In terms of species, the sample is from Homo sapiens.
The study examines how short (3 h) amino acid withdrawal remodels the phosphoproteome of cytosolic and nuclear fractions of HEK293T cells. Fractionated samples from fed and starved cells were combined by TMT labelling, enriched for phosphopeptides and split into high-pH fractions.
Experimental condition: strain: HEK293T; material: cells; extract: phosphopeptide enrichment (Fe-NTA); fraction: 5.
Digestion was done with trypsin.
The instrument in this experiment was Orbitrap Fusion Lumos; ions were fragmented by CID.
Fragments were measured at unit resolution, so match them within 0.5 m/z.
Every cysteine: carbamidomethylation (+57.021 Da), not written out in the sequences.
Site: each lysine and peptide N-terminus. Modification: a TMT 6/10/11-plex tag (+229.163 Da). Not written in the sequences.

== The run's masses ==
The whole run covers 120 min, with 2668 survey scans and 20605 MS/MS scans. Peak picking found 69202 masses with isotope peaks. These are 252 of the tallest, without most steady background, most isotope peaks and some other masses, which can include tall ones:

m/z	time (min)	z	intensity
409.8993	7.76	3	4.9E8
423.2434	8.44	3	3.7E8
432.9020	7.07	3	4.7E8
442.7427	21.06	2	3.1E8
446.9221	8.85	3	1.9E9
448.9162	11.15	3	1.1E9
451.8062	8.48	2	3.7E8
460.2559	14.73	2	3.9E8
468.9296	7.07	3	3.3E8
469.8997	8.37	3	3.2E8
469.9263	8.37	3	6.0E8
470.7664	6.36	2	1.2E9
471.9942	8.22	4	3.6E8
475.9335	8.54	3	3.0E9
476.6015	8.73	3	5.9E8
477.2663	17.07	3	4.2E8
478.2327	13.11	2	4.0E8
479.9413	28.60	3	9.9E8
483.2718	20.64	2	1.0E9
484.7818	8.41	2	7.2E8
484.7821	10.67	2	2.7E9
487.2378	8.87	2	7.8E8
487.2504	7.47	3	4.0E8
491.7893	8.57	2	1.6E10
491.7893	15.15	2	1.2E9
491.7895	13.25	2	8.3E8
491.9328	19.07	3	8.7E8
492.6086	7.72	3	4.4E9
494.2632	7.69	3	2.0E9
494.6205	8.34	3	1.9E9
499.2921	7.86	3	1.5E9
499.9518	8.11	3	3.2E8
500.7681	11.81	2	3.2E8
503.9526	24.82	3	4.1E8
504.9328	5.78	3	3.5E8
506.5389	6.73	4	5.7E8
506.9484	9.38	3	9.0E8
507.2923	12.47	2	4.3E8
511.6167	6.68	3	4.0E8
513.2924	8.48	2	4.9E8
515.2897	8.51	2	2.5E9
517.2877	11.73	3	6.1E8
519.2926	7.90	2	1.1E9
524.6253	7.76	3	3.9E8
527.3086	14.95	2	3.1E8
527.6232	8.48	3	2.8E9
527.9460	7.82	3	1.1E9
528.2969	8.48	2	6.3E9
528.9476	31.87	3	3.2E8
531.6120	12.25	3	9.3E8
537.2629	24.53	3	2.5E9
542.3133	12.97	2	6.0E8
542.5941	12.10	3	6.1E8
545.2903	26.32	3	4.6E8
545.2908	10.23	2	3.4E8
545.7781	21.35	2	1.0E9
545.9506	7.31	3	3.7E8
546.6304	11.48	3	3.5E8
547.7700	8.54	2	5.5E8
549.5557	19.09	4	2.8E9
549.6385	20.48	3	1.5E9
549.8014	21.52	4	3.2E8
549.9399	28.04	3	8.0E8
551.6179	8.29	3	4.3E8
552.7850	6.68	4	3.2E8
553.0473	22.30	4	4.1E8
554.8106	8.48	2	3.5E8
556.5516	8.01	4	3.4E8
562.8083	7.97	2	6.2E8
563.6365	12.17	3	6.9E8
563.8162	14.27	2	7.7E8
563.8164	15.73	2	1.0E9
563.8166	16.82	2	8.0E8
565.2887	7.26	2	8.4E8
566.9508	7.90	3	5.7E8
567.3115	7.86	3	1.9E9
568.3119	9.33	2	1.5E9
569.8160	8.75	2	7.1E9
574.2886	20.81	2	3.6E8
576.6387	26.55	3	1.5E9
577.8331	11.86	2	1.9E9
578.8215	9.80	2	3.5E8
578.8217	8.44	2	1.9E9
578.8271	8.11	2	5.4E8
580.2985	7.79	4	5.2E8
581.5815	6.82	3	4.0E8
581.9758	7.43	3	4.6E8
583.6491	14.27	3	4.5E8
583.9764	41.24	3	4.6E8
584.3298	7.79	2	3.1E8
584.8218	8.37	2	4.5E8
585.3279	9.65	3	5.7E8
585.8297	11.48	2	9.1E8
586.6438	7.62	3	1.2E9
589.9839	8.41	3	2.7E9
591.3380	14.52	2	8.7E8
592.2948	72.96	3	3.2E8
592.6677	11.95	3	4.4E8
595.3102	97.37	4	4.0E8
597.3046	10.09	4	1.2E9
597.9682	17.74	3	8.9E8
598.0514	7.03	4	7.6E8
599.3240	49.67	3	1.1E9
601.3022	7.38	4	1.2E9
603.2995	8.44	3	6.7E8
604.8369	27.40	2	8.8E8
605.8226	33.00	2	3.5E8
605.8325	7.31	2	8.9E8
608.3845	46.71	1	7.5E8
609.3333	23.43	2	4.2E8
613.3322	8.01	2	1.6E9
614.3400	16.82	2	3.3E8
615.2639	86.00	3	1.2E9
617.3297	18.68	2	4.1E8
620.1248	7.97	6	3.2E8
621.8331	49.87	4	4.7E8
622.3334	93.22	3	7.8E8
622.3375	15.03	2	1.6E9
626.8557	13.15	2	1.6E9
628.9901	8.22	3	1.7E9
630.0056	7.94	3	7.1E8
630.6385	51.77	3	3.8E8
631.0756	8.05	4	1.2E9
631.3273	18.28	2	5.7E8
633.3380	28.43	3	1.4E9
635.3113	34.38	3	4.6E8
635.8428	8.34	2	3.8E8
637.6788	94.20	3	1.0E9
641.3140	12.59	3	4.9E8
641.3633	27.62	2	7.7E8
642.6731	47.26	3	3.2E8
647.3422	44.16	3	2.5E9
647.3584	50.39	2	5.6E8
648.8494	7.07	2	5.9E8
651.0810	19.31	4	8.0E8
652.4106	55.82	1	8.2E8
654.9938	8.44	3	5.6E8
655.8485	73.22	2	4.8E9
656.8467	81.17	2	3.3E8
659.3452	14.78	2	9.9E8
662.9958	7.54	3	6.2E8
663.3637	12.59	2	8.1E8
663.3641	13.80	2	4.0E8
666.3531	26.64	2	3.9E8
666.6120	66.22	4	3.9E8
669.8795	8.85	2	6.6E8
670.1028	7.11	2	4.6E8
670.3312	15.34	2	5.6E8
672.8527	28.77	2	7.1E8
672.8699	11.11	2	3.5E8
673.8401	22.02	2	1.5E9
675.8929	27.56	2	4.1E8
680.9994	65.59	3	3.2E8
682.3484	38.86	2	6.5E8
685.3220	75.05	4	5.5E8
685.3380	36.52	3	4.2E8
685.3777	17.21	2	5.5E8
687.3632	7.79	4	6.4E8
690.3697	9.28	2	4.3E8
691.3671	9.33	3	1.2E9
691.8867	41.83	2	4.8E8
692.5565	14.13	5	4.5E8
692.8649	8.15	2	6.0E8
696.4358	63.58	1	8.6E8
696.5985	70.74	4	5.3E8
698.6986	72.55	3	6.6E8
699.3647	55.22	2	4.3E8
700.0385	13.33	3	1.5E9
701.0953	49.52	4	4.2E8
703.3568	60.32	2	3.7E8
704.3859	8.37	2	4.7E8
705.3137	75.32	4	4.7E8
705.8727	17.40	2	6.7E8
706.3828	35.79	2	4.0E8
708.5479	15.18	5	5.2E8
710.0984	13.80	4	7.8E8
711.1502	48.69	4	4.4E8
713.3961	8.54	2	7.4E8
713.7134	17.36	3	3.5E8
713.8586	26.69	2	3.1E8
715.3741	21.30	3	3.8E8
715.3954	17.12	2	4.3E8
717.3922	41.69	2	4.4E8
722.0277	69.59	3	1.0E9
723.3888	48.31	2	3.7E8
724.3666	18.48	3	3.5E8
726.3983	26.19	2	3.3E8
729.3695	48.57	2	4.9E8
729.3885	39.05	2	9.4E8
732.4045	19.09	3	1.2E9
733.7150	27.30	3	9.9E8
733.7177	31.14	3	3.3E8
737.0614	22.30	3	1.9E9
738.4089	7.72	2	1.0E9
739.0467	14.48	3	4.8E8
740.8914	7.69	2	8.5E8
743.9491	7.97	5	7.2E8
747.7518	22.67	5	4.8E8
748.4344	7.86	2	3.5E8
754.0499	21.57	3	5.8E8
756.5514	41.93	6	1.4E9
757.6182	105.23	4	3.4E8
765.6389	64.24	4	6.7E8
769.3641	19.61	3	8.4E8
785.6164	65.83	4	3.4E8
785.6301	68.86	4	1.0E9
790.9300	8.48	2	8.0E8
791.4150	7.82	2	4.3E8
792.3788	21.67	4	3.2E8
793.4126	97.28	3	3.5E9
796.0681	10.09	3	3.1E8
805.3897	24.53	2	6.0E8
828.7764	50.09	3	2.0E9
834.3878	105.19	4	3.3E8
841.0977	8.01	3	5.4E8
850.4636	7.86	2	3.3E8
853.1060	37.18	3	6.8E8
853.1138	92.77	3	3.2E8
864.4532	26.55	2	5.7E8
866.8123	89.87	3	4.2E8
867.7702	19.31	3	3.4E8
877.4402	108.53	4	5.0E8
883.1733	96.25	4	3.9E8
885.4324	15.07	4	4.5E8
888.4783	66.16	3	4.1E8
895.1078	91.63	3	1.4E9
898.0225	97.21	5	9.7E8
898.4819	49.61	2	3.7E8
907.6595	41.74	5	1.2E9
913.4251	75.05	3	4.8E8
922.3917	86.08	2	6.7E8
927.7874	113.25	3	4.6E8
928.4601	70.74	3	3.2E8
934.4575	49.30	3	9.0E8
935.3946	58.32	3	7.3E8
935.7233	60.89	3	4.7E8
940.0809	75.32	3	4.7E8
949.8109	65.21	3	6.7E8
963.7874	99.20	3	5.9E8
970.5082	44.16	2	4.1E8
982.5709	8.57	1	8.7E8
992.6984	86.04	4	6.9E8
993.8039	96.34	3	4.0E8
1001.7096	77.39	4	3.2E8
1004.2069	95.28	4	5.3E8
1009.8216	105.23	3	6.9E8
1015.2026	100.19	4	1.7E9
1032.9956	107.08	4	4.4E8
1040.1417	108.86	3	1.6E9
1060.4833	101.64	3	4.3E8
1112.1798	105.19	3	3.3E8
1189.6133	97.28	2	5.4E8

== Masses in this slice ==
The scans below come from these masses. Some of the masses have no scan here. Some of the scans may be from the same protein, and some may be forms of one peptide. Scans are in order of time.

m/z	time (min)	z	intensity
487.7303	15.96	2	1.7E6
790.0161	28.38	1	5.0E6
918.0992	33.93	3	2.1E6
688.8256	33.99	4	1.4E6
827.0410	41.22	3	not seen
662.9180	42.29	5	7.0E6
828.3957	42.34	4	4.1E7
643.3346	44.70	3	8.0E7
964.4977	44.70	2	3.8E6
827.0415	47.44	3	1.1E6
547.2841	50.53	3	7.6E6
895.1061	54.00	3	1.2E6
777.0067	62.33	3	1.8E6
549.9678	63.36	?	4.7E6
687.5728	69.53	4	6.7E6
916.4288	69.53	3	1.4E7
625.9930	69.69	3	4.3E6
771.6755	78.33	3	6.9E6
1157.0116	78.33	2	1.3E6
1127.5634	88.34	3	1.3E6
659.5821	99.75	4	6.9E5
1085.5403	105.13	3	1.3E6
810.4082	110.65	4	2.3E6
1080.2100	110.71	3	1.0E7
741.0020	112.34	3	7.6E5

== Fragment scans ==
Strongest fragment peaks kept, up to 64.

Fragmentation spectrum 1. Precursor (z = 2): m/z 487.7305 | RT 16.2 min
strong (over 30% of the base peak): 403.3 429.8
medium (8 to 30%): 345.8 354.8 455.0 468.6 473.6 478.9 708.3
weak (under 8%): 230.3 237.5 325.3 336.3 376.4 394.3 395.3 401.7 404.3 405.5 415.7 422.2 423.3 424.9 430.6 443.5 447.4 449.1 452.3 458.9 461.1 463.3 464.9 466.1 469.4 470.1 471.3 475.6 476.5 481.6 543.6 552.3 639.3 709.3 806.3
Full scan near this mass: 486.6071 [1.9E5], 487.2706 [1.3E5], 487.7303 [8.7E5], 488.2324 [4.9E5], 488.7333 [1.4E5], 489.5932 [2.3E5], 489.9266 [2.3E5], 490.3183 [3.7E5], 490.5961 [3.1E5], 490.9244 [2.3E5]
Annotated peaks: none made
Assignment: no confident match

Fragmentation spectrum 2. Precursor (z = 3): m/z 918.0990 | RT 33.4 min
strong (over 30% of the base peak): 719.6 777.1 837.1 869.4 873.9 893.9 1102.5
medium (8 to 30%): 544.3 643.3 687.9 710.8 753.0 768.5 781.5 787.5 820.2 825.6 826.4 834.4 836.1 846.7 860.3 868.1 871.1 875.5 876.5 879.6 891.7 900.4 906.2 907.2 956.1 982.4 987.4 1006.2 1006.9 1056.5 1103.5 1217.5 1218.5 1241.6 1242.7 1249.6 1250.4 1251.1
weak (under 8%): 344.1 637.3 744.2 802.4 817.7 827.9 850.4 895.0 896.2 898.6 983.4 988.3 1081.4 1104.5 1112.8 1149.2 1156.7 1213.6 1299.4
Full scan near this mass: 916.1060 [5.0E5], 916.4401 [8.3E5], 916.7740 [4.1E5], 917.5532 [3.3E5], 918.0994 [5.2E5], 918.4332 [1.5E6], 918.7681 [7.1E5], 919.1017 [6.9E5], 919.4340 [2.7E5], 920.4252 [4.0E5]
Annotated peaks: 344.1 b1 | 544.3 b3 | 637.3 y4 | 643.3 b4 | 719.6 y12-H3PO4 2+ | 753.0 b12 2+ | 768.5 y12 2+ | 777.1 y13-H3PO4 2+ | 781.5 y6 | 787.5 b13-H3PO4 2+ | 826.4 y13 2+ | 834.4 y14-H3PO4 2+ | 837.1 b14-H3PO4 2+ | 850.4 y7-H2O | 893.9 b15-H3PO4 2+ | 956.1 y17-H3PO4 2+ | 982.4 y8 | 983.4 y8 13C | 987.4 b8 | 988.3 b8 13C | 1081.4 y9 | 1102.5 b9 | 1103.5 b9 13C | 1217.5 b10 | 1218.5 b10 13C
Assignment: NSLVTGGEDDRMS(+79.97)VNSGSSSSK
Est. probability: 99%
Protein: Cohesin subunit SA-1 (STAG1, Q8WVM7)

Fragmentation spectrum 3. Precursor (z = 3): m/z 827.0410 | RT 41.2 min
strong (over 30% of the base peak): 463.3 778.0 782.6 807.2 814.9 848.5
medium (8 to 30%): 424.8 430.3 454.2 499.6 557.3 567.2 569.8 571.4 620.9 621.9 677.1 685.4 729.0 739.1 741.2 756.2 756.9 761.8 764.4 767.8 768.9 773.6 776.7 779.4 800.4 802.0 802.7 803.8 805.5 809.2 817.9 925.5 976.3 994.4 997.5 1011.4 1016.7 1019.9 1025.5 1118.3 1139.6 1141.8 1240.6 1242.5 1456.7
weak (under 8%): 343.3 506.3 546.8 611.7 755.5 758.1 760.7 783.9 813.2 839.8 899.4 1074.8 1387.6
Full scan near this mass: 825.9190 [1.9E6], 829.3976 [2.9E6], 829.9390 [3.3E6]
Annotated peaks: 343.3 y3 | 430.3 y4 | 463.3 y9 2+ | 506.3 b6 2+ | 546.8 y10 2+ | 557.3 b3 | 567.2 y5 | 571.4 y11-H3PO4 2+ | 685.4 b4 | 729.0 b10-H3PO4 2+ | 768.9 b10-H2O 2+ | 778.0 b10 2+ | 848.5 b5 | 925.5 y9 | 994.4 b6-NH3 or y10-H3PO4 | 1011.4 b6 | 1019.9 b16-H3PO4 2+ | 1025.5 b15 2+ | 1074.8 y18 2+ | 1139.6 b7 | 1240.6 b8 | 1387.6 b9 | 1456.7 b10-H3PO4
Assignment: TPEQYYQTFS(+79.97)PSSSHSPAR
Est. probability: 99%
Protein: Retinoic acid-induced protein 1 (RAI1, Q7Z5J4)

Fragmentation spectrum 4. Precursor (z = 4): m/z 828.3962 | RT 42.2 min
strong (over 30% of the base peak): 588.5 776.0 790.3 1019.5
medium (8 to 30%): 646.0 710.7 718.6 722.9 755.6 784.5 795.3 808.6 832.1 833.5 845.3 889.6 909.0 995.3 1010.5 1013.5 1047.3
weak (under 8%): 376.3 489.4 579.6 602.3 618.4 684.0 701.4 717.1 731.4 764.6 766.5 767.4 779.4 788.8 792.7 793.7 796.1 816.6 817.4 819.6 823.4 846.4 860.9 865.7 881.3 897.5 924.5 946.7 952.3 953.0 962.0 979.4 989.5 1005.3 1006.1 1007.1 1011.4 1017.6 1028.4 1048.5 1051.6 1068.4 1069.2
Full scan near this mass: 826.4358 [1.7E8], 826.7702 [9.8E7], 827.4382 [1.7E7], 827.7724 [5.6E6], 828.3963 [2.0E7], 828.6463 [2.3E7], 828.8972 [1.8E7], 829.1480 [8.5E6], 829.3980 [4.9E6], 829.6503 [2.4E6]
Annotated peaks: 376.3 y1 | 489.4 y2 | 588.5 y6 2+ | 618.4 y3 | 646.0 y7 2+ | 710.7 y8 2+ | 718.6 b11-H3PO4 2+ | 731.4 y4 | 755.6 y14 3+ | 767.4 b11 2+ | 776.0 b12-H3PO4 2+ | 790.3 y16-H3PO4 3+ | 832.1 y10 2+ | 845.3 b6 | 846.4 b6 13C | 889.6 y11 2+ | 897.5 b14-H3PO4 2+ | 909.0 b20-H3PO4 3+ | 962.0 b15-H3PO4 2+ | 1019.5 b16-H3PO4 2+ | 1047.3 b8 | 1068.4 b16 2+
Assignment: QNGSNDSDRYS(+79.97)DNEEDSKIELK
Est. probability: 90%
Could also be: QNGSNDS(+79.97)DRYSDNEEDSKIELK (5%)
The peaks do not settle the modification site.
Protein: Lamina-associated polypeptide 2, isoforms beta/gamma (TMPO, P42167)

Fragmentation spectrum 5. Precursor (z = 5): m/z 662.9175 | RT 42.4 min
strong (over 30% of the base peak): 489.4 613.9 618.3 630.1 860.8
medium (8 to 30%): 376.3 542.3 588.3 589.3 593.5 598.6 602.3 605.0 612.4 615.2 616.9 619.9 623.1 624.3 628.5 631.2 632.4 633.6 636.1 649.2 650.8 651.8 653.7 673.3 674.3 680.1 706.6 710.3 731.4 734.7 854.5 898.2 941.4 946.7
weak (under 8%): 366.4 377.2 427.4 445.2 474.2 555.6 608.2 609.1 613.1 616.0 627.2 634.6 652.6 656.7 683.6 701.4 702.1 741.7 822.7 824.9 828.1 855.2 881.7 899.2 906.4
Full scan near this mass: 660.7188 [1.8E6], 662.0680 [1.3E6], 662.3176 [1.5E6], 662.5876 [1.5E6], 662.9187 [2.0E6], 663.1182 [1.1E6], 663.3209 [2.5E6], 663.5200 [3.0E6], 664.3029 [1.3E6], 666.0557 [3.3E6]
Annotated peaks: 376.3 y1 | 377.2 y1 13C | 489.4 y2 | 602.3 b9 2+ | 618.3 y3 | 649.2 y12 3+ | 731.4 y4 | 824.9 b12 2+ | 860.8 b18 3+ | 946.7 b14 2+ or b21-H3PO4 3+
Assignment: QNGSNDSDRYS(+79.97)DNEEDSKIELK
Est. probability: 35%
Could also be: QNGSNDSDRYSDNEEDS(+79.97)KIELK (15%); QNGSNDS(+79.97)DRYSDNEEDSKIELK (15%); QNGSNDSDRY(+79.97)SDNEEDSKIELK (15%); something else (20%)
The peaks do not settle the modification site.
Protein: Lamina-associated polypeptide 2, isoforms beta/gamma (TMPO, P42167)

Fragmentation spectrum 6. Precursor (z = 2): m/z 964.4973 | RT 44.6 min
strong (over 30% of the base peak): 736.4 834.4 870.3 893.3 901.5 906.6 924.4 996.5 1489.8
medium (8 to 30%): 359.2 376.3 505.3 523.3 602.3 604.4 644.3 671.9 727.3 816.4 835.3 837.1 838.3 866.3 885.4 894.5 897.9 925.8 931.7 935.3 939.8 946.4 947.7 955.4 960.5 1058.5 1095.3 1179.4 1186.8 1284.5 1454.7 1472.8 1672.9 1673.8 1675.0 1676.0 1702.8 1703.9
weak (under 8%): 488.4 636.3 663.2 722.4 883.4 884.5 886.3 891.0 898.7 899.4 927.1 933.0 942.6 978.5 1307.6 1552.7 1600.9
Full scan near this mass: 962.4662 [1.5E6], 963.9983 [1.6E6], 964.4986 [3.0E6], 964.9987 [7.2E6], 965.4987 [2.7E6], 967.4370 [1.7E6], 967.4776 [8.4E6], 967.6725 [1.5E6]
Annotated peaks: 359.2 b1 | 376.3 y1 | 488.4 b2 | 505.3 y2-H2O | 523.3 y2 | 636.3 y3 | 644.3 b3 | 671.9 y10-H3PO4 2+ | 736.4 y11-H3PO4 2+ | 816.4 y5-H2O | 834.4 y5 | 835.3 y5 13C | 870.3 b5 | 899.4 a6 | 955.4 p-H2O 2+ | 960.5 y7-H3PO4 | 996.5 b7-H3PO4 | 1058.5 y7 | 1186.8 y9-H3PO4 | 1284.5 y9 | 1307.6 b10-H3PO4 | 1454.7 b11-H3PO4
Assignment: EERPEGS(+79.97)PTLFK
Est. probability: 99%
Protein: Retinoic acid-induced protein 1 (RAI1, Q7Z5J4)

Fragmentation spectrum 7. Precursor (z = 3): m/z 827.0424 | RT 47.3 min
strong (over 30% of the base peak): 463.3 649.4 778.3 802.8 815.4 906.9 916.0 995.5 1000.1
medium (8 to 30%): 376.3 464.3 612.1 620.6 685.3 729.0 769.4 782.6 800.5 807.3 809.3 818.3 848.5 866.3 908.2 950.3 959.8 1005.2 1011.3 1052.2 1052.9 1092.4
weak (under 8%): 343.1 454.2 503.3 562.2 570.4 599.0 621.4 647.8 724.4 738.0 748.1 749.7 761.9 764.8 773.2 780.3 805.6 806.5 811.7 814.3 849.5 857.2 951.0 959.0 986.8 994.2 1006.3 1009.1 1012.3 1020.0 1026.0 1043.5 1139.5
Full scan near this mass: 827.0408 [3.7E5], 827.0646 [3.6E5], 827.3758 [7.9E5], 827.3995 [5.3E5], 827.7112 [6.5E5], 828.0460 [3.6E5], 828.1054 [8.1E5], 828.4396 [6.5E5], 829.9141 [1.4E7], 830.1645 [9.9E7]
The same precursor as scan 3, but 6 min later. A modification may sit on another residue here, which would move the fragments between the two sites. Shared peaks include that scan's b4, b5, b6, b7 and y3.
Annotated peaks: 343.1 y3 | 454.2 y9-H3PO4 2+ | 503.3 y9 2+ | 620.6 y11 2+ or b8 2+ | 685.3 b4 | 729.0 b10-H2O 2+ | 738.0 b10 2+ | 807.3 y14-H2O 2+ | 848.5 b5 | 849.5 b5 13C | 908.2 y8 | 1005.2 y9 | 1006.3 y9 13C | 1011.3 b6 | 1012.3 b6 13C | 1020.0 b16-H3PO4 2+ | 1026.0 y18-H3PO4 2+ | 1092.4 y10 | 1139.5 b7
Assignment: TPEQYYQTFSPSSSHS(+79.97)PAR
Est. probability: 70%
Could also be: TPEQYYQTFSPSSS(+79.97)HSPAR (15%); TPEQYYQTFSPSS(+79.97)SHSPAR (5%)
The peaks do not settle the modification site.
Protein: Retinoic acid-induced protein 1 (RAI1, Q7Z5J4)

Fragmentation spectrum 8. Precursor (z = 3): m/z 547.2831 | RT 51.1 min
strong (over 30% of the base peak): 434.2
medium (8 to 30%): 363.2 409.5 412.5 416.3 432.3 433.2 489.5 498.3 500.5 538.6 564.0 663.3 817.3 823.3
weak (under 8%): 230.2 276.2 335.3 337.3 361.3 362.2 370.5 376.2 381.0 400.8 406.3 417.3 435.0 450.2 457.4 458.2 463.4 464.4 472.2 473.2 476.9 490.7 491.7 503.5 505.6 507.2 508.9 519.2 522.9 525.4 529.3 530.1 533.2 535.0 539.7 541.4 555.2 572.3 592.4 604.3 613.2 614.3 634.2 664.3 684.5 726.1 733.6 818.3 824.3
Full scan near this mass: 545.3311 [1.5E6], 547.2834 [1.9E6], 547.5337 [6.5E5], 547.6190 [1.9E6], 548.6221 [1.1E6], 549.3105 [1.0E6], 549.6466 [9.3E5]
Annotated peaks: 363.2 y7-H3PO4 2+ | 409.5 b6 2+ | 412.5 y7 2+ | 416.3 y4-H3PO4 | 417.3 y4-H3PO4 13C | 450.2 b2 | 489.5 y9 2+ | 564.0 b9 2+ | 613.2 y5 | 614.3 y5 13C | 663.3 b4 | 664.3 b4 13C | 817.3 b6 | 818.3 b6 13C | 823.3 y7 | 824.3 y7 13C
Assignment: YGVNPGPIVGT(+79.97)TR
Est. probability: 80%
Could also be: YGVNPGPIVGTT(+79.97)R (20%)
The peaks do not settle the modification site.
Protein: Lamina-associated polypeptide 2, isoforms beta/gamma (TMPO, P42167)

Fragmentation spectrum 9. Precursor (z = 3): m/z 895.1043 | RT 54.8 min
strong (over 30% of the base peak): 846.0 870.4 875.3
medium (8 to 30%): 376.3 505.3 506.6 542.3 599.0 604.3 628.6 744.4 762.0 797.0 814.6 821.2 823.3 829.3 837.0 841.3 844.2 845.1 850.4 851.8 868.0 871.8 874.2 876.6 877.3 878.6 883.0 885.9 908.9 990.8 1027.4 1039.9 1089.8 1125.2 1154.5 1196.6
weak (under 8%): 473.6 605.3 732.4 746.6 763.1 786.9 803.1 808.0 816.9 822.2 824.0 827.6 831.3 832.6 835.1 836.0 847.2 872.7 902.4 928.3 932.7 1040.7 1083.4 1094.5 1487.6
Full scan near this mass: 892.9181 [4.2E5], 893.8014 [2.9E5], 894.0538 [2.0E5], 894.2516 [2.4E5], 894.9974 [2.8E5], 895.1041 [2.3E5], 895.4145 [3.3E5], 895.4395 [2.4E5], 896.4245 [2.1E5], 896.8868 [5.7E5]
Annotated peaks: 376.3 y1 | 599.0 b11 2+ | 732.4 b14 2+ | 744.4 y12 2+ | 868.0 b17-H2O 2+ | 871.8 y15 2+ or y16-H3PO4 2+ | 877.3 b17 2+ | 928.3 y17-H3PO4 2+ | 1083.4 b10 | 1154.5 b22 2+ | 1196.6 b11 | 1487.6 y12
Assignment: AASSPSNPAALPVASDSS(+79.97)PM(+15.99)GSK
Est. probability: 30%
Could also be: AASSPSNPAALPVASDS(+79.97)SPM(+15.99)GSK (25%); AASSPSNPAALPVAS(+79.97)DSSPM(+15.99)GSK (25%); something else (20%)
The peaks do not settle the modification site.
Protein: Retinoic acid-induced protein 1 (RAI1, Q7Z5J4)

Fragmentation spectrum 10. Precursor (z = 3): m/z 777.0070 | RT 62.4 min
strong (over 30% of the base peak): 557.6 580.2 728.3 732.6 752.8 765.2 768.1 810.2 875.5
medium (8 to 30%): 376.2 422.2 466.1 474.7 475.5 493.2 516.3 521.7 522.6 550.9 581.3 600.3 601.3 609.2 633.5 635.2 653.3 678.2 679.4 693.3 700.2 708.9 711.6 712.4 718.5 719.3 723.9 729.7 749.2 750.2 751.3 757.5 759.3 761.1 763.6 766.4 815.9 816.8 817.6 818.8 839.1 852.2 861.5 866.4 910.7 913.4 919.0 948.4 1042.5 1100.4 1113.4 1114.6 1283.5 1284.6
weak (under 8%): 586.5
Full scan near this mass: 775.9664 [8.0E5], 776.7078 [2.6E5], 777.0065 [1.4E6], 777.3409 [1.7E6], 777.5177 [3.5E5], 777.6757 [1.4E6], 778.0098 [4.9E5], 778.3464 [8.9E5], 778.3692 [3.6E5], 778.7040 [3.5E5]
Annotated peaks: 422.2 y3 | 474.7 y9 2+ | 493.2 y4 | 516.3 y10-H3PO4 2+ | 580.2 y5 | 581.3 y5 13C | 635.2 b3-H2O or y12-H2O 2+ | 653.3 b3 | 693.3 y6 | 708.9 y13 2+ | 750.2 y7 | 751.3 y7 13C | 818.8 b12 2+ | 839.1 y15 2+ | 866.4 b13-H2O 2+ | 875.5 b13 2+ | 913.4 b5 | 919.0 b14 2+ | 948.4 y9 | 1042.5 b6 | 1113.4 b7 | 1283.5 b9-H3PO4 | 1284.6 b9-H3PO4 13C
Assignment: EM(+15.99)FPYEAST(+79.97)PTGISASCR
Est. probability: 85%
Could also be: EM(+15.99)FPYEAS(+79.97)TPTGISASCR (10%)
The peaks do not settle the modification site.
Protein: Lamina-associated polypeptide 2, isoforms beta/gamma (TMPO, P42167)

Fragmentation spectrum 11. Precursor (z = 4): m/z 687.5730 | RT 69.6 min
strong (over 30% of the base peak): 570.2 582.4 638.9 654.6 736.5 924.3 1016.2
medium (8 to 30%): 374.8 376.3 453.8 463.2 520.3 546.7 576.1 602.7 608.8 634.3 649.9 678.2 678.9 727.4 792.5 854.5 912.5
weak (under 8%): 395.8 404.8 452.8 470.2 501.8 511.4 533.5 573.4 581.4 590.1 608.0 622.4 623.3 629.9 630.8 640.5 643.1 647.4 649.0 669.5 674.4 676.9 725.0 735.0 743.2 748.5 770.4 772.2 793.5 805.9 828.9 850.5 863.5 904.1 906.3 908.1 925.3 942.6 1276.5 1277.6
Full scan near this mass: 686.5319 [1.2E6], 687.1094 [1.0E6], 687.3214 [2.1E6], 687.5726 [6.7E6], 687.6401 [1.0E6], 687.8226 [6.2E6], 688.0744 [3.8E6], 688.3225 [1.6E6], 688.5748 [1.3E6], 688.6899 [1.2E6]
Annotated peaks: 374.8 y5 2+ | 376.3 y1 | 452.8 y7-H3PO4 2+ | 463.2 y2 | 520.3 y3 | 546.7 b9 2+ | 582.4 b10 2+ | 602.7 y9 2+ | 634.3 y4-NH3 | 678.2 b12-H2O 2+ | 727.4 y12-H2O 2+ | 736.5 y12 2+ | 748.5 y5 | 863.5 y16-H3PO4 2+ | 906.3 b7-H2O | 912.5 y16 2+ | 924.3 b7 | 925.3 b7 13C
Assignment: AASS(+79.97)PSNPAALPVASDSS(+79.97)PMGSK
Est. probability: 55%
Could also be: AASS(+79.97)PSNPAALPVASDS(+79.97)SPMGSK (15%); AAS(+79.97)SPSNPAALPVASDSS(+79.97)PMGSK (15%); something else (15%)
The peaks do not settle the modification site.
Protein: Retinoic acid-induced protein 1 (RAI1, Q7Z5J4)

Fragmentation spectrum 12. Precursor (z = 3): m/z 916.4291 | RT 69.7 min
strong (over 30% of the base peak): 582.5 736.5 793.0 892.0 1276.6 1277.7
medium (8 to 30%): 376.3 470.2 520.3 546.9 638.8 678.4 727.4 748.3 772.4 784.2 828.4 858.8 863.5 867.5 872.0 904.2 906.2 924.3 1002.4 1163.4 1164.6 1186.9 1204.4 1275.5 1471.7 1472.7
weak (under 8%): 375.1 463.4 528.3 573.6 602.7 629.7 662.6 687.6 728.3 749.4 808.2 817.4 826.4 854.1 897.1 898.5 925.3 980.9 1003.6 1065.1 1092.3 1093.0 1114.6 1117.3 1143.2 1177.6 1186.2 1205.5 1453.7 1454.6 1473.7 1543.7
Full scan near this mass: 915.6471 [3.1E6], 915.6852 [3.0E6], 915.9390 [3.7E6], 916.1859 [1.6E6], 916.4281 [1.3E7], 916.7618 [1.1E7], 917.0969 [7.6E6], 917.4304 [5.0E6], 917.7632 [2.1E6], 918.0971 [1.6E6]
Annotated peaks: 376.3 y1 | 463.4 y2 | 520.3 y3 | 528.3 b4-H3PO4 | 546.9 b9 2+ | 582.5 b10 2+ | 602.7 y9 2+ | 678.4 b12-H2O 2+ | 727.4 y12-H2O 2+ | 736.5 y12 2+ | 748.3 y5 | 749.4 y5 13C | 772.4 b14 2+ | 784.2 y13-H2O 2+ | 793.0 y13 2+ | 817.4 y6-H3PO4 | 826.4 b7-H3PO4 | 828.4 y14 2+ | 863.5 y16-H3PO4 2+ | 924.3 b7 | 925.3 b7 13C | 1002.4 y7 | 1003.6 y7 13C | 1092.3 b9 | 1114.6 b20 2+ | 1117.3 y8 | 1143.2 b21 2+ | 1163.4 b10 | 1186.9 b22 2+ | 1204.4 y9 | 1205.5 y9 13C | 1275.5 y10 | 1276.6 b11 | 1277.7 b11 13C | 1453.7 y12-H2O | 1454.6 y12-H2O 13C | 1471.7 y12 | 1472.7 b13 | 1473.7 b13 13C | 1543.7 b14
Assignment: AASS(+79.97)PSNPAALPVASDSS(+79.97)PMGSK
Est. probability: 70%
Could also be: AAS(+79.97)SPSNPAALPVASDSS(+79.97)PMGSK (15%); AASSPS(+79.97)NPAALPVASDSS(+79.97)PMGSK (5%)
The peaks do not settle the modification site.
Protein: Retinoic acid-induced protein 1 (RAI1, Q7Z5J4)

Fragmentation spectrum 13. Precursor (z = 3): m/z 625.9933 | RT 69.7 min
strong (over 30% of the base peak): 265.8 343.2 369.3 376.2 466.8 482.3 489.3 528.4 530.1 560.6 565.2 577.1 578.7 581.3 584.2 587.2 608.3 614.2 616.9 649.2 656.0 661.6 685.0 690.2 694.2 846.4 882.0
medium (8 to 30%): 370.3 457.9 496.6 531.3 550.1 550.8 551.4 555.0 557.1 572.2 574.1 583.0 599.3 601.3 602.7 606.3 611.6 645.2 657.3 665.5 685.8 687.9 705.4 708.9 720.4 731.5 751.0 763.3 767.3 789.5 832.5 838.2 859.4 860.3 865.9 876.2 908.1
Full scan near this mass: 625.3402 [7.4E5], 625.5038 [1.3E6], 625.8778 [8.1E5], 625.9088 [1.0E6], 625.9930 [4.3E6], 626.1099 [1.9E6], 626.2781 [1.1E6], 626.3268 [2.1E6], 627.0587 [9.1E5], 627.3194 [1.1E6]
Annotated peaks: 343.2 b1 | 376.2 y1 | 466.8 y6 2+ | 489.3 y2 | 557.1 y7 2+ | 578.7 b8 2+ | 614.2 b9 2+ | 645.2 b10-H3PO4 2+ | 649.2 y3 | 694.2 b10 2+ | 720.4 y4 | 751.0 b11 2+ | 763.3 b5 | 767.3 y11 2+
Assignment: LPPPET(+79.97)PDACLK
Est. probability: 99%
Protein: Retinoic acid-induced protein 1 (RAI1, Q7Z5J4)

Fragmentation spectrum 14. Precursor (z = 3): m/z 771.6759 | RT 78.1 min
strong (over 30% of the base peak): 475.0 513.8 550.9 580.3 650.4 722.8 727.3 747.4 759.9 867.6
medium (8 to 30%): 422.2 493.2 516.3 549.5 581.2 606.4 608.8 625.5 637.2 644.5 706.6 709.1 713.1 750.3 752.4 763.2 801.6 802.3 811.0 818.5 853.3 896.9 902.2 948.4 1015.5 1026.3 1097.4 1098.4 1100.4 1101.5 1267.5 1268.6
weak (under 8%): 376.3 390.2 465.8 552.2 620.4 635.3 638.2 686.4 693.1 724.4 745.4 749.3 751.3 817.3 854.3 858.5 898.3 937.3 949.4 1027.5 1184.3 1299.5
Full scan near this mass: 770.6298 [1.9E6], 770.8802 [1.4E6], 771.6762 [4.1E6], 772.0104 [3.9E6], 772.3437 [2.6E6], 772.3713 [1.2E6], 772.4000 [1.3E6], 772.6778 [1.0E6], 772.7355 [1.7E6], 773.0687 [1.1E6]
Relative to scan 10, the neutral mass is about 15.99 Da lighter. The peaks in common include scan 10's y3, y4, y5, y7, y9, y9 2+ and y13 2+. Moved by the same mass, divided by the ion's charge: scan 10's b3 to 637.2, b6 to 1026.3, b7 to 1097.4, b12 2+ to 811.0, b13 2+ to 867.6.
Annotated peaks: 422.2 y3 | 465.8 y9-H2O 2+ | 475.0 y9 2+ | 493.2 y4 | 513.8 b6 2+ | 516.3 y10-H3PO4 2+ | 580.3 y5 | 581.2 y5 13C | 608.8 y11 2+ | 635.3 y12-H2O 2+ | 637.2 b3 | 638.2 b3 13C | 644.5 y12 2+ | 709.1 y13 2+ | 722.8 b10-H2O 2+ | 750.3 y7 | 751.3 y7 13C | 811.0 b12 2+ | 818.5 b13-H3PO4 2+ | 858.5 b13-H2O 2+ | 867.6 b13 2+ | 937.3 b15-H2O 2+ | 948.4 y9 | 949.4 y9 13C | 1026.3 b6 | 1027.5 b6 13C | 1097.4 b7 | 1098.4 b7 13C | 1267.5 b9-H3PO4 | 1268.6 b9-H3PO4 13C
Assignment: EMFPYEAST(+79.97)PTGISASCR
Est. probability: 85%
Could also be: EMFPYEAS(+79.97)TPTGISASCR (5%)
The peaks do not settle the modification site.
Protein: Lamina-associated polypeptide 2, isoforms beta/gamma (TMPO, P42167)

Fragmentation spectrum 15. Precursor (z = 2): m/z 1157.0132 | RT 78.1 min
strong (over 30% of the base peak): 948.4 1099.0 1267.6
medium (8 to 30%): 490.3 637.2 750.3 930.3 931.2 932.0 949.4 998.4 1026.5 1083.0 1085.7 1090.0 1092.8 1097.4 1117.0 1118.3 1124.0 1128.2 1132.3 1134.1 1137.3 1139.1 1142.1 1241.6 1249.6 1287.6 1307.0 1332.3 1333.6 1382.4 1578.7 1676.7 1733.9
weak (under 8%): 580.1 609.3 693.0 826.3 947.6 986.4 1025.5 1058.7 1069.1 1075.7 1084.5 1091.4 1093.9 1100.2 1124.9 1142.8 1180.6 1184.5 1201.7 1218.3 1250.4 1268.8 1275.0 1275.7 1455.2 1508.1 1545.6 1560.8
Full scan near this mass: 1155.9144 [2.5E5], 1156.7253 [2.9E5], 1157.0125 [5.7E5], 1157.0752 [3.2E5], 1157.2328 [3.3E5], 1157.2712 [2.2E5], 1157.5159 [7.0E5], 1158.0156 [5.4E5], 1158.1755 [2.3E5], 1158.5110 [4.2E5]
The same neutral mass as scan 14, at another charge and at about the same time. Recurring here: that scan's b3, b6, y7 and y9.
Annotated peaks: 490.3 b2 | 609.3 a3 | 637.2 b3 | 750.3 y7 | 948.4 y9 | 949.4 y9 13C | 998.4 a6 | 1026.5 b6 | 1184.5 b8 | 1267.6 b9-H3PO4 | 1287.6 y12 | 1545.6 b11-H2O | 1578.7 y15-H3PO4 | 1676.7 y15 | 1733.9 b13
Assignment: EMFPYEAST(+79.97)PTGISASCR
Est. probability: 90%
Could also be: EMFPYEAS(+79.97)TPTGISASCR (5%)
The peaks do not settle the modification site.
Protein: Lamina-associated polypeptide 2, isoforms beta/gamma (TMPO, P42167)

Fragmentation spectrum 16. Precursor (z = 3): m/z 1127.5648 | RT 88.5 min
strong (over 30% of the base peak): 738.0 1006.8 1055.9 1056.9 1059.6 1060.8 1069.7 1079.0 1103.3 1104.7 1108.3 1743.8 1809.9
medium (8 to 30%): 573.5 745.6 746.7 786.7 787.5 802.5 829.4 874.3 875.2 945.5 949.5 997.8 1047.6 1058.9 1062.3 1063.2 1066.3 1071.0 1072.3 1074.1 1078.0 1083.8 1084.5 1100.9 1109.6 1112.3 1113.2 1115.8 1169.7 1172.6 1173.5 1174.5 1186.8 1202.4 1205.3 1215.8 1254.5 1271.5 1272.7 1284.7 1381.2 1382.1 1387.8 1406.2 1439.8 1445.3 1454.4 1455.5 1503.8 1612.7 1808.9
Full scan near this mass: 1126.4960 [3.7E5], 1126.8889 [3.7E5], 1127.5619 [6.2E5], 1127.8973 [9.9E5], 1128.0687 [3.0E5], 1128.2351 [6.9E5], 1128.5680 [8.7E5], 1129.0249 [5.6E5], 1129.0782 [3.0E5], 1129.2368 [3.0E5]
Annotated peaks: 573.5 b7-H3PO4 2+ | 738.0 b10-H3PO4 2+ | 745.6 y4 | 874.3 y5 | 945.5 y6 | 1006.8 b15-H3PO4 2+ | 1055.9 b15 2+ or b16-H3PO4 2+ | 1059.6 y7 | 1069.7 y17 2+ | 1104.7 b16 2+ | 1169.7 b18-H3PO4 2+ | 1172.6 y8 | 1205.3 b19-H3PO4 2+ | 1271.5 y9 | 1454.4 b23-H3PO4 2+ | 1612.7 b11-NH3 | 1808.9 y14 | 1809.9 y14 13C
Assignment: SS(+79.97)KSAEDLTDGSYDDVLNAEQLQK
Est. probability: 20%
Could also be: SSKS(+79.97)AEDLTDGSYDDVLNAEQLQK (20%); S(+79.97)SKSAEDLTDGSYDDVLNAEQLQK (20%); SSKSAEDLT(+79.97)DGSYDDVLNAEQLQK (10%); something else (30%)
The peaks do not settle the modification site.
Protein: Isoform 2 of Armadillo repeat-containing protein 10 (ARMC10, Q8N2F6-2) (or a close relative), if the peptide is right

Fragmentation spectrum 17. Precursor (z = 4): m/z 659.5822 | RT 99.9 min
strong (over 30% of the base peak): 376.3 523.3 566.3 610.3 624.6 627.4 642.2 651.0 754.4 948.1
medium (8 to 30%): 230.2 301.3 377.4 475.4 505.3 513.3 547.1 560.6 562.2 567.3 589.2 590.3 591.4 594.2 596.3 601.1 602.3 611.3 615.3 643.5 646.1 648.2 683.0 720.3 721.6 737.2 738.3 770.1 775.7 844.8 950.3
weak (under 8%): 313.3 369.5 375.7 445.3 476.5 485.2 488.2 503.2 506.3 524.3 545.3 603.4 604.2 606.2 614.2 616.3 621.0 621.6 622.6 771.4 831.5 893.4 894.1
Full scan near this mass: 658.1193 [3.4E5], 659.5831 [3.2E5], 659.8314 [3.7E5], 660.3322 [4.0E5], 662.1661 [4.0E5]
Annotated peaks: 301.3 b1 | 376.3 y1 | 377.4 y1 13C | 475.4 y2 | 476.5 y2 13C | 545.3 b11 2+ | 566.3 b4 | 567.3 b4 13C | 590.3 y3 | 591.4 y3 13C | 648.2 b13-H2O 2+ | 720.3 b6 or y4-NH3 | 737.2 y4 | 738.3 y4 13C | 771.4 b15 2+ | 844.8 b17-H3PO4 2+ | 893.4 b17 2+
Assignment: APPAPGPASGGS(+79.97)GEVDELFDVK
Est. probability: 80%
Could also be: APPAPGPAS(+79.97)GGSGEVDELFDVK (10%)
The peaks do not settle the modification site.
Protein: Coatomer subunit epsilon (COPE, O14579)

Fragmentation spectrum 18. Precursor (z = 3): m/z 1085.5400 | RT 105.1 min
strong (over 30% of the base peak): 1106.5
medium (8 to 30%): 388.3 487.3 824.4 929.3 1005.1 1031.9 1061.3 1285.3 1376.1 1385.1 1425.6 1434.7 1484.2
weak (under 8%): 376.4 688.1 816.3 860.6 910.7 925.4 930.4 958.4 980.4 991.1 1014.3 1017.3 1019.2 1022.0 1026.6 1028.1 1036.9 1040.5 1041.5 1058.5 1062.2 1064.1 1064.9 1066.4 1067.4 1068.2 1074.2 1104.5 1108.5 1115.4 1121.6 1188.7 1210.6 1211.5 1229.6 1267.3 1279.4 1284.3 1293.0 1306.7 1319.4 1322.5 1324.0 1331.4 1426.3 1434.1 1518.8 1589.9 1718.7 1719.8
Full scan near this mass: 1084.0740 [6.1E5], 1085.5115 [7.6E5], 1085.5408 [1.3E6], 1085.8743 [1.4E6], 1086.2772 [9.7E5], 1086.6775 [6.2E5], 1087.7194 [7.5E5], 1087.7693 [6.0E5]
Annotated peaks: 388.3 y3 | 487.3 y4 | 816.3 y7 | 824.4 b6 | 925.4 y17 2+ | 1031.9 b17-H2O 2+ or b17-NH3 2+ | 1104.5 y10 | 1210.6 b10-H3PO4 | 1376.1 b24-H2O 2+ or b24-NH3 2+ | 1385.1 b25-H3PO4 2+ or b24 2+ | 1425.6 b25-H2O 2+ or b25-NH3 2+ | 1484.2 b26 2+ | 1518.8 b12 | 1589.9 b13
Assignment: IDGPVISEST(+79.97)PIAETIM(+15.99)ASSNESLVVNR
Est. probability: 55%
Could also be: IDGPVIS(+79.97)ESTPIAETIM(+15.99)ASSNESLVVNR (20%); IDGPVISES(+79.97)TPIAETIM(+15.99)ASSNESLVVNR (20%); IDGPVISESTPIAET(+79.97)IM(+15.99)ASSNESLVVNR (5%)
The peaks do not settle the modification site.
Protein: Lamina-associated polypeptide 2, isoforms beta/gamma (TMPO, P42167)

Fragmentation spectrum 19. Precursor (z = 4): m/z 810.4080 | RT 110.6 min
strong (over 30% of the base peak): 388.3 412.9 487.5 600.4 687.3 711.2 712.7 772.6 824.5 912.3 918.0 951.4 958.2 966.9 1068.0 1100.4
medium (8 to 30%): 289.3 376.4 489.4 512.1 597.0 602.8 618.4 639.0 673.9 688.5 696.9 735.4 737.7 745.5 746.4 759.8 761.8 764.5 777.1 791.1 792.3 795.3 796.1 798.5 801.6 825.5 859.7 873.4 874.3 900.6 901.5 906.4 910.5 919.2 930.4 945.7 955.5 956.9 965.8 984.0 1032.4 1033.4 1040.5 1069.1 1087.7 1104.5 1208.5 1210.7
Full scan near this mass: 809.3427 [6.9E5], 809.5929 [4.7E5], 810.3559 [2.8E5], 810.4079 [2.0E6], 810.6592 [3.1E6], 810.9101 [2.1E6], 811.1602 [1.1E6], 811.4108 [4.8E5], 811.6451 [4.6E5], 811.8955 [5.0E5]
Annotated peaks: 289.3 y2 | 388.3 y3 | 487.5 y4 | 600.4 y5 | 687.3 y6 | 688.5 y6 13C | 798.5 y7-H2O | 824.5 b6 | 901.5 b15-H2O 2+ | 910.5 b15 2+ | 930.4 y8 | 958.2 b16-H2O 2+ | 966.9 b16 2+ | 1032.4 b17 2+ | 1040.5 b8 | 1068.0 b18 2+ | 1100.4 y20 2+ | 1104.5 y10 | 1208.5 y22 2+ | 1210.7 b10-H3PO4
Assignment: IDGPVISEST(+79.97)PIAETIMASSNESLVVNR
Est. probability: 50%
Could also be: IDGPVISES(+79.97)TPIAETIMASSNESLVVNR (25%); IDGPVIS(+79.97)ESTPIAETIMASSNESLVVNR (10%)
The peaks do not settle the modification site.
Protein: Lamina-associated polypeptide 2, isoforms beta/gamma (TMPO, P42167)

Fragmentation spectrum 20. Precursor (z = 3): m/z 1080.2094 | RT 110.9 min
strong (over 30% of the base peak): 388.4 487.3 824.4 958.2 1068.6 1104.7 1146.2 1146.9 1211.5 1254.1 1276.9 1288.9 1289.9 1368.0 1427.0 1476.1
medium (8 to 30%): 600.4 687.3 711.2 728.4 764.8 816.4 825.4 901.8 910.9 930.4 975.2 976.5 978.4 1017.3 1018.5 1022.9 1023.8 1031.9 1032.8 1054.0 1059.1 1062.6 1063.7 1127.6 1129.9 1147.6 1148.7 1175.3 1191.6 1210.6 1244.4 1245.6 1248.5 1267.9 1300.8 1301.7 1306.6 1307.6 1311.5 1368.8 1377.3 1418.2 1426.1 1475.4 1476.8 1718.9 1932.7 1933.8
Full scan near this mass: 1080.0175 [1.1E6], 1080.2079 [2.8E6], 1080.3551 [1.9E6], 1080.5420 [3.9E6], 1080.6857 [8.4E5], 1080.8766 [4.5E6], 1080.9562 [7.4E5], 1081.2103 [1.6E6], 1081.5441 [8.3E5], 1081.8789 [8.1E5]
Annotated peaks: 388.4 y3 | 487.3 y4 | 600.4 y5 | 687.3 y6 | 816.4 y7 | 824.4 b6 | 910.9 b15 2+ | 930.4 y8 | 958.2 b16-H2O 2+ | 1032.8 b17 2+ | 1059.1 b18-H2O 2+ | 1062.6 b19-H3PO4 2+ | 1104.7 y10 | 1127.6 b9 | 1146.2 b20-H2O 2+ | 1210.6 b10-H3PO4 | 1267.9 b22-H2O 2+ | 1276.9 b22 2+ | 1306.6 y12 | 1368.0 b24-H2O 2+ | 1476.1 b26 2+ | 1718.9 b14
Assignment: IDGPVISEST(+79.97)PIAETIMASSNESLVVNR
Est. probability: 70%
Could also be: IDGPVISESTPIAET(+79.97)IMASSNESLVVNR (10%); IDGPVIS(+79.97)ESTPIAETIMASSNESLVVNR (10%); IDGPVISES(+79.97)TPIAETIMASSNESLVVNR (5%)
The peaks do not settle the modification site.
Protein: Lamina-associated polypeptide 2, isoforms beta/gamma (TMPO, P42167)

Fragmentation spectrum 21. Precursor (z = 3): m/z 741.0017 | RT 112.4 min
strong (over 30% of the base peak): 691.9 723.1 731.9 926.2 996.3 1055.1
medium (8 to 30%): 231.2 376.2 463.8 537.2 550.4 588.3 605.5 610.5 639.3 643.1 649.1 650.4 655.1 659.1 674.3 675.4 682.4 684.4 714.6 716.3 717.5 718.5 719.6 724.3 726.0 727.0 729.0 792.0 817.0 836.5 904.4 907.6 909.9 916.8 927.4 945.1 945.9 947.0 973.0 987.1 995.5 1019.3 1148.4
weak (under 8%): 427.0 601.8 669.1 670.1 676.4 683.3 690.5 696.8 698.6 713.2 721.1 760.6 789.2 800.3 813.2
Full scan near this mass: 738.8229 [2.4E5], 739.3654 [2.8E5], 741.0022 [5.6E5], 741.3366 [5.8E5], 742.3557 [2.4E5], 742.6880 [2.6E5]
Annotated peaks: 231.2 y2 | 550.4 y5 | 601.8 b8 2+ | 610.5 b9-H3PO4 2+ | 650.4 b9-H2O 2+ | 659.1 b3 or b9 2+ | 789.2 y8-H2O | 792.0 b12-H2O 2+ | 813.2 b5 | 836.5 b13 2+ | 904.4 y9 | 909.9 b14 2+ | 926.2 b6 | 947.0 b16-H3PO4 2+ | 987.1 b16-H2O 2+ | 995.5 b17-H3PO4 2+ | 996.3 b16 2+ | 1019.3 y10 | 1148.4 y11
Assignment: DFS(+79.97)PGLFEDPSVAFATPD
Est. probability: 90%
Protein: Retinoic acid-induced protein 1 (RAI1, Q7Z5J4)

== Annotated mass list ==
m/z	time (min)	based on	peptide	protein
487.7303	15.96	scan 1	unassigned	-
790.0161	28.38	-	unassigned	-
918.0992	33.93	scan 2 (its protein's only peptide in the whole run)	NSLVTGGEDDRMS(+79.97)VNSGSSSSK	STAG1 (rests on one peptide)
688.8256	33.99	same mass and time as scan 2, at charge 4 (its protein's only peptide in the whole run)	NSLVTGGEDDRMS(+79.97)VNSGSSSSK	STAG1 (rests on one peptide)
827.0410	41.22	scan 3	TPEQYYQTFS(+79.97)PSSSHSPAR	RAI1
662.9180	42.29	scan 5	QNGSNDSDRYS(+79.97)DNEEDSKIELK (site uncertain)	TMPO
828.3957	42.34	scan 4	QNGSNDSDRYS(+79.97)DNEEDSKIELK (site uncertain)	TMPO
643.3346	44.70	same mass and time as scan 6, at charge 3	EERPEGS(+79.97)PTLFK	RAI1
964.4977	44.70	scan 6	EERPEGS(+79.97)PTLFK	RAI1
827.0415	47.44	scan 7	TPEQYYQTFSPSSSHS(+79.97)PAR (site uncertain)	RAI1
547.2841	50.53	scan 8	YGVNPGPIVGT(+79.97)TR (site uncertain)	TMPO
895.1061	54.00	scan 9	AASSPSNPAALPVASDSS(+79.97)PM(+15.99)GSK (site uncertain)	RAI1
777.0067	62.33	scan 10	EM(+15.99)FPYEAST(+79.97)PTGISASCR (site uncertain)	TMPO
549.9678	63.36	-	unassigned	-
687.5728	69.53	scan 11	AASS(+79.97)PSNPAALPVASDSS(+79.97)PMGSK (site uncertain)	RAI1
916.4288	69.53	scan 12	AASS(+79.97)PSNPAALPVASDSS(+79.97)PMGSK (site uncertain)	RAI1
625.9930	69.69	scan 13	LPPPET(+79.97)PDACLK	RAI1
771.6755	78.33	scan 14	EMFPYEAST(+79.97)PTGISASCR (site uncertain)	TMPO
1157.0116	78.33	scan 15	EMFPYEAST(+79.97)PTGISASCR (site uncertain)	TMPO
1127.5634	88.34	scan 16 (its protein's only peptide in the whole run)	SS(+79.97)KSAEDLTDGSYDDVLNAEQLQK (only a guess)	ARMC10 (or a close relative), if the peptide is right (rests on one peptide)
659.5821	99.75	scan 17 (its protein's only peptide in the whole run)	APPAPGPASGGS(+79.97)GEVDELFDVK (site uncertain)	COPE (rests on one peptide)
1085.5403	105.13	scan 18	IDGPVISEST(+79.97)PIAETIM(+15.99)ASSNESLVVNR (site uncertain)	TMPO
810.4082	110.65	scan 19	IDGPVISEST(+79.97)PIAETIMASSNESLVVNR (site uncertain)	TMPO
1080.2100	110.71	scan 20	IDGPVISEST(+79.97)PIAETIMASSNESLVVNR (site uncertain)	TMPO
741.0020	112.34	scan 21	DFS(+79.97)PGLFEDPSVAFATPD	RAI1

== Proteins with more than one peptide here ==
- Scans 3, 6, 7, 9, 11, 12, 13 and 21: 5 peptides of Retinoic acid-induced protein 1 (RAI1, Q7Z5J4). These scans cover residues 330-348, 681-698, 1105-1127, 1260-1271 and 1292-1303 of its 1906 residues.
- Scans 4, 5, 8, 10, 14, 15, 18, 19 and 20: 4 peptides of Lamina-associated polypeptide 2, isoforms beta/gamma (TMPO, P42167). These scans cover residues 127-139, 174-195, 270-297 and 347-364 of its 454 residues.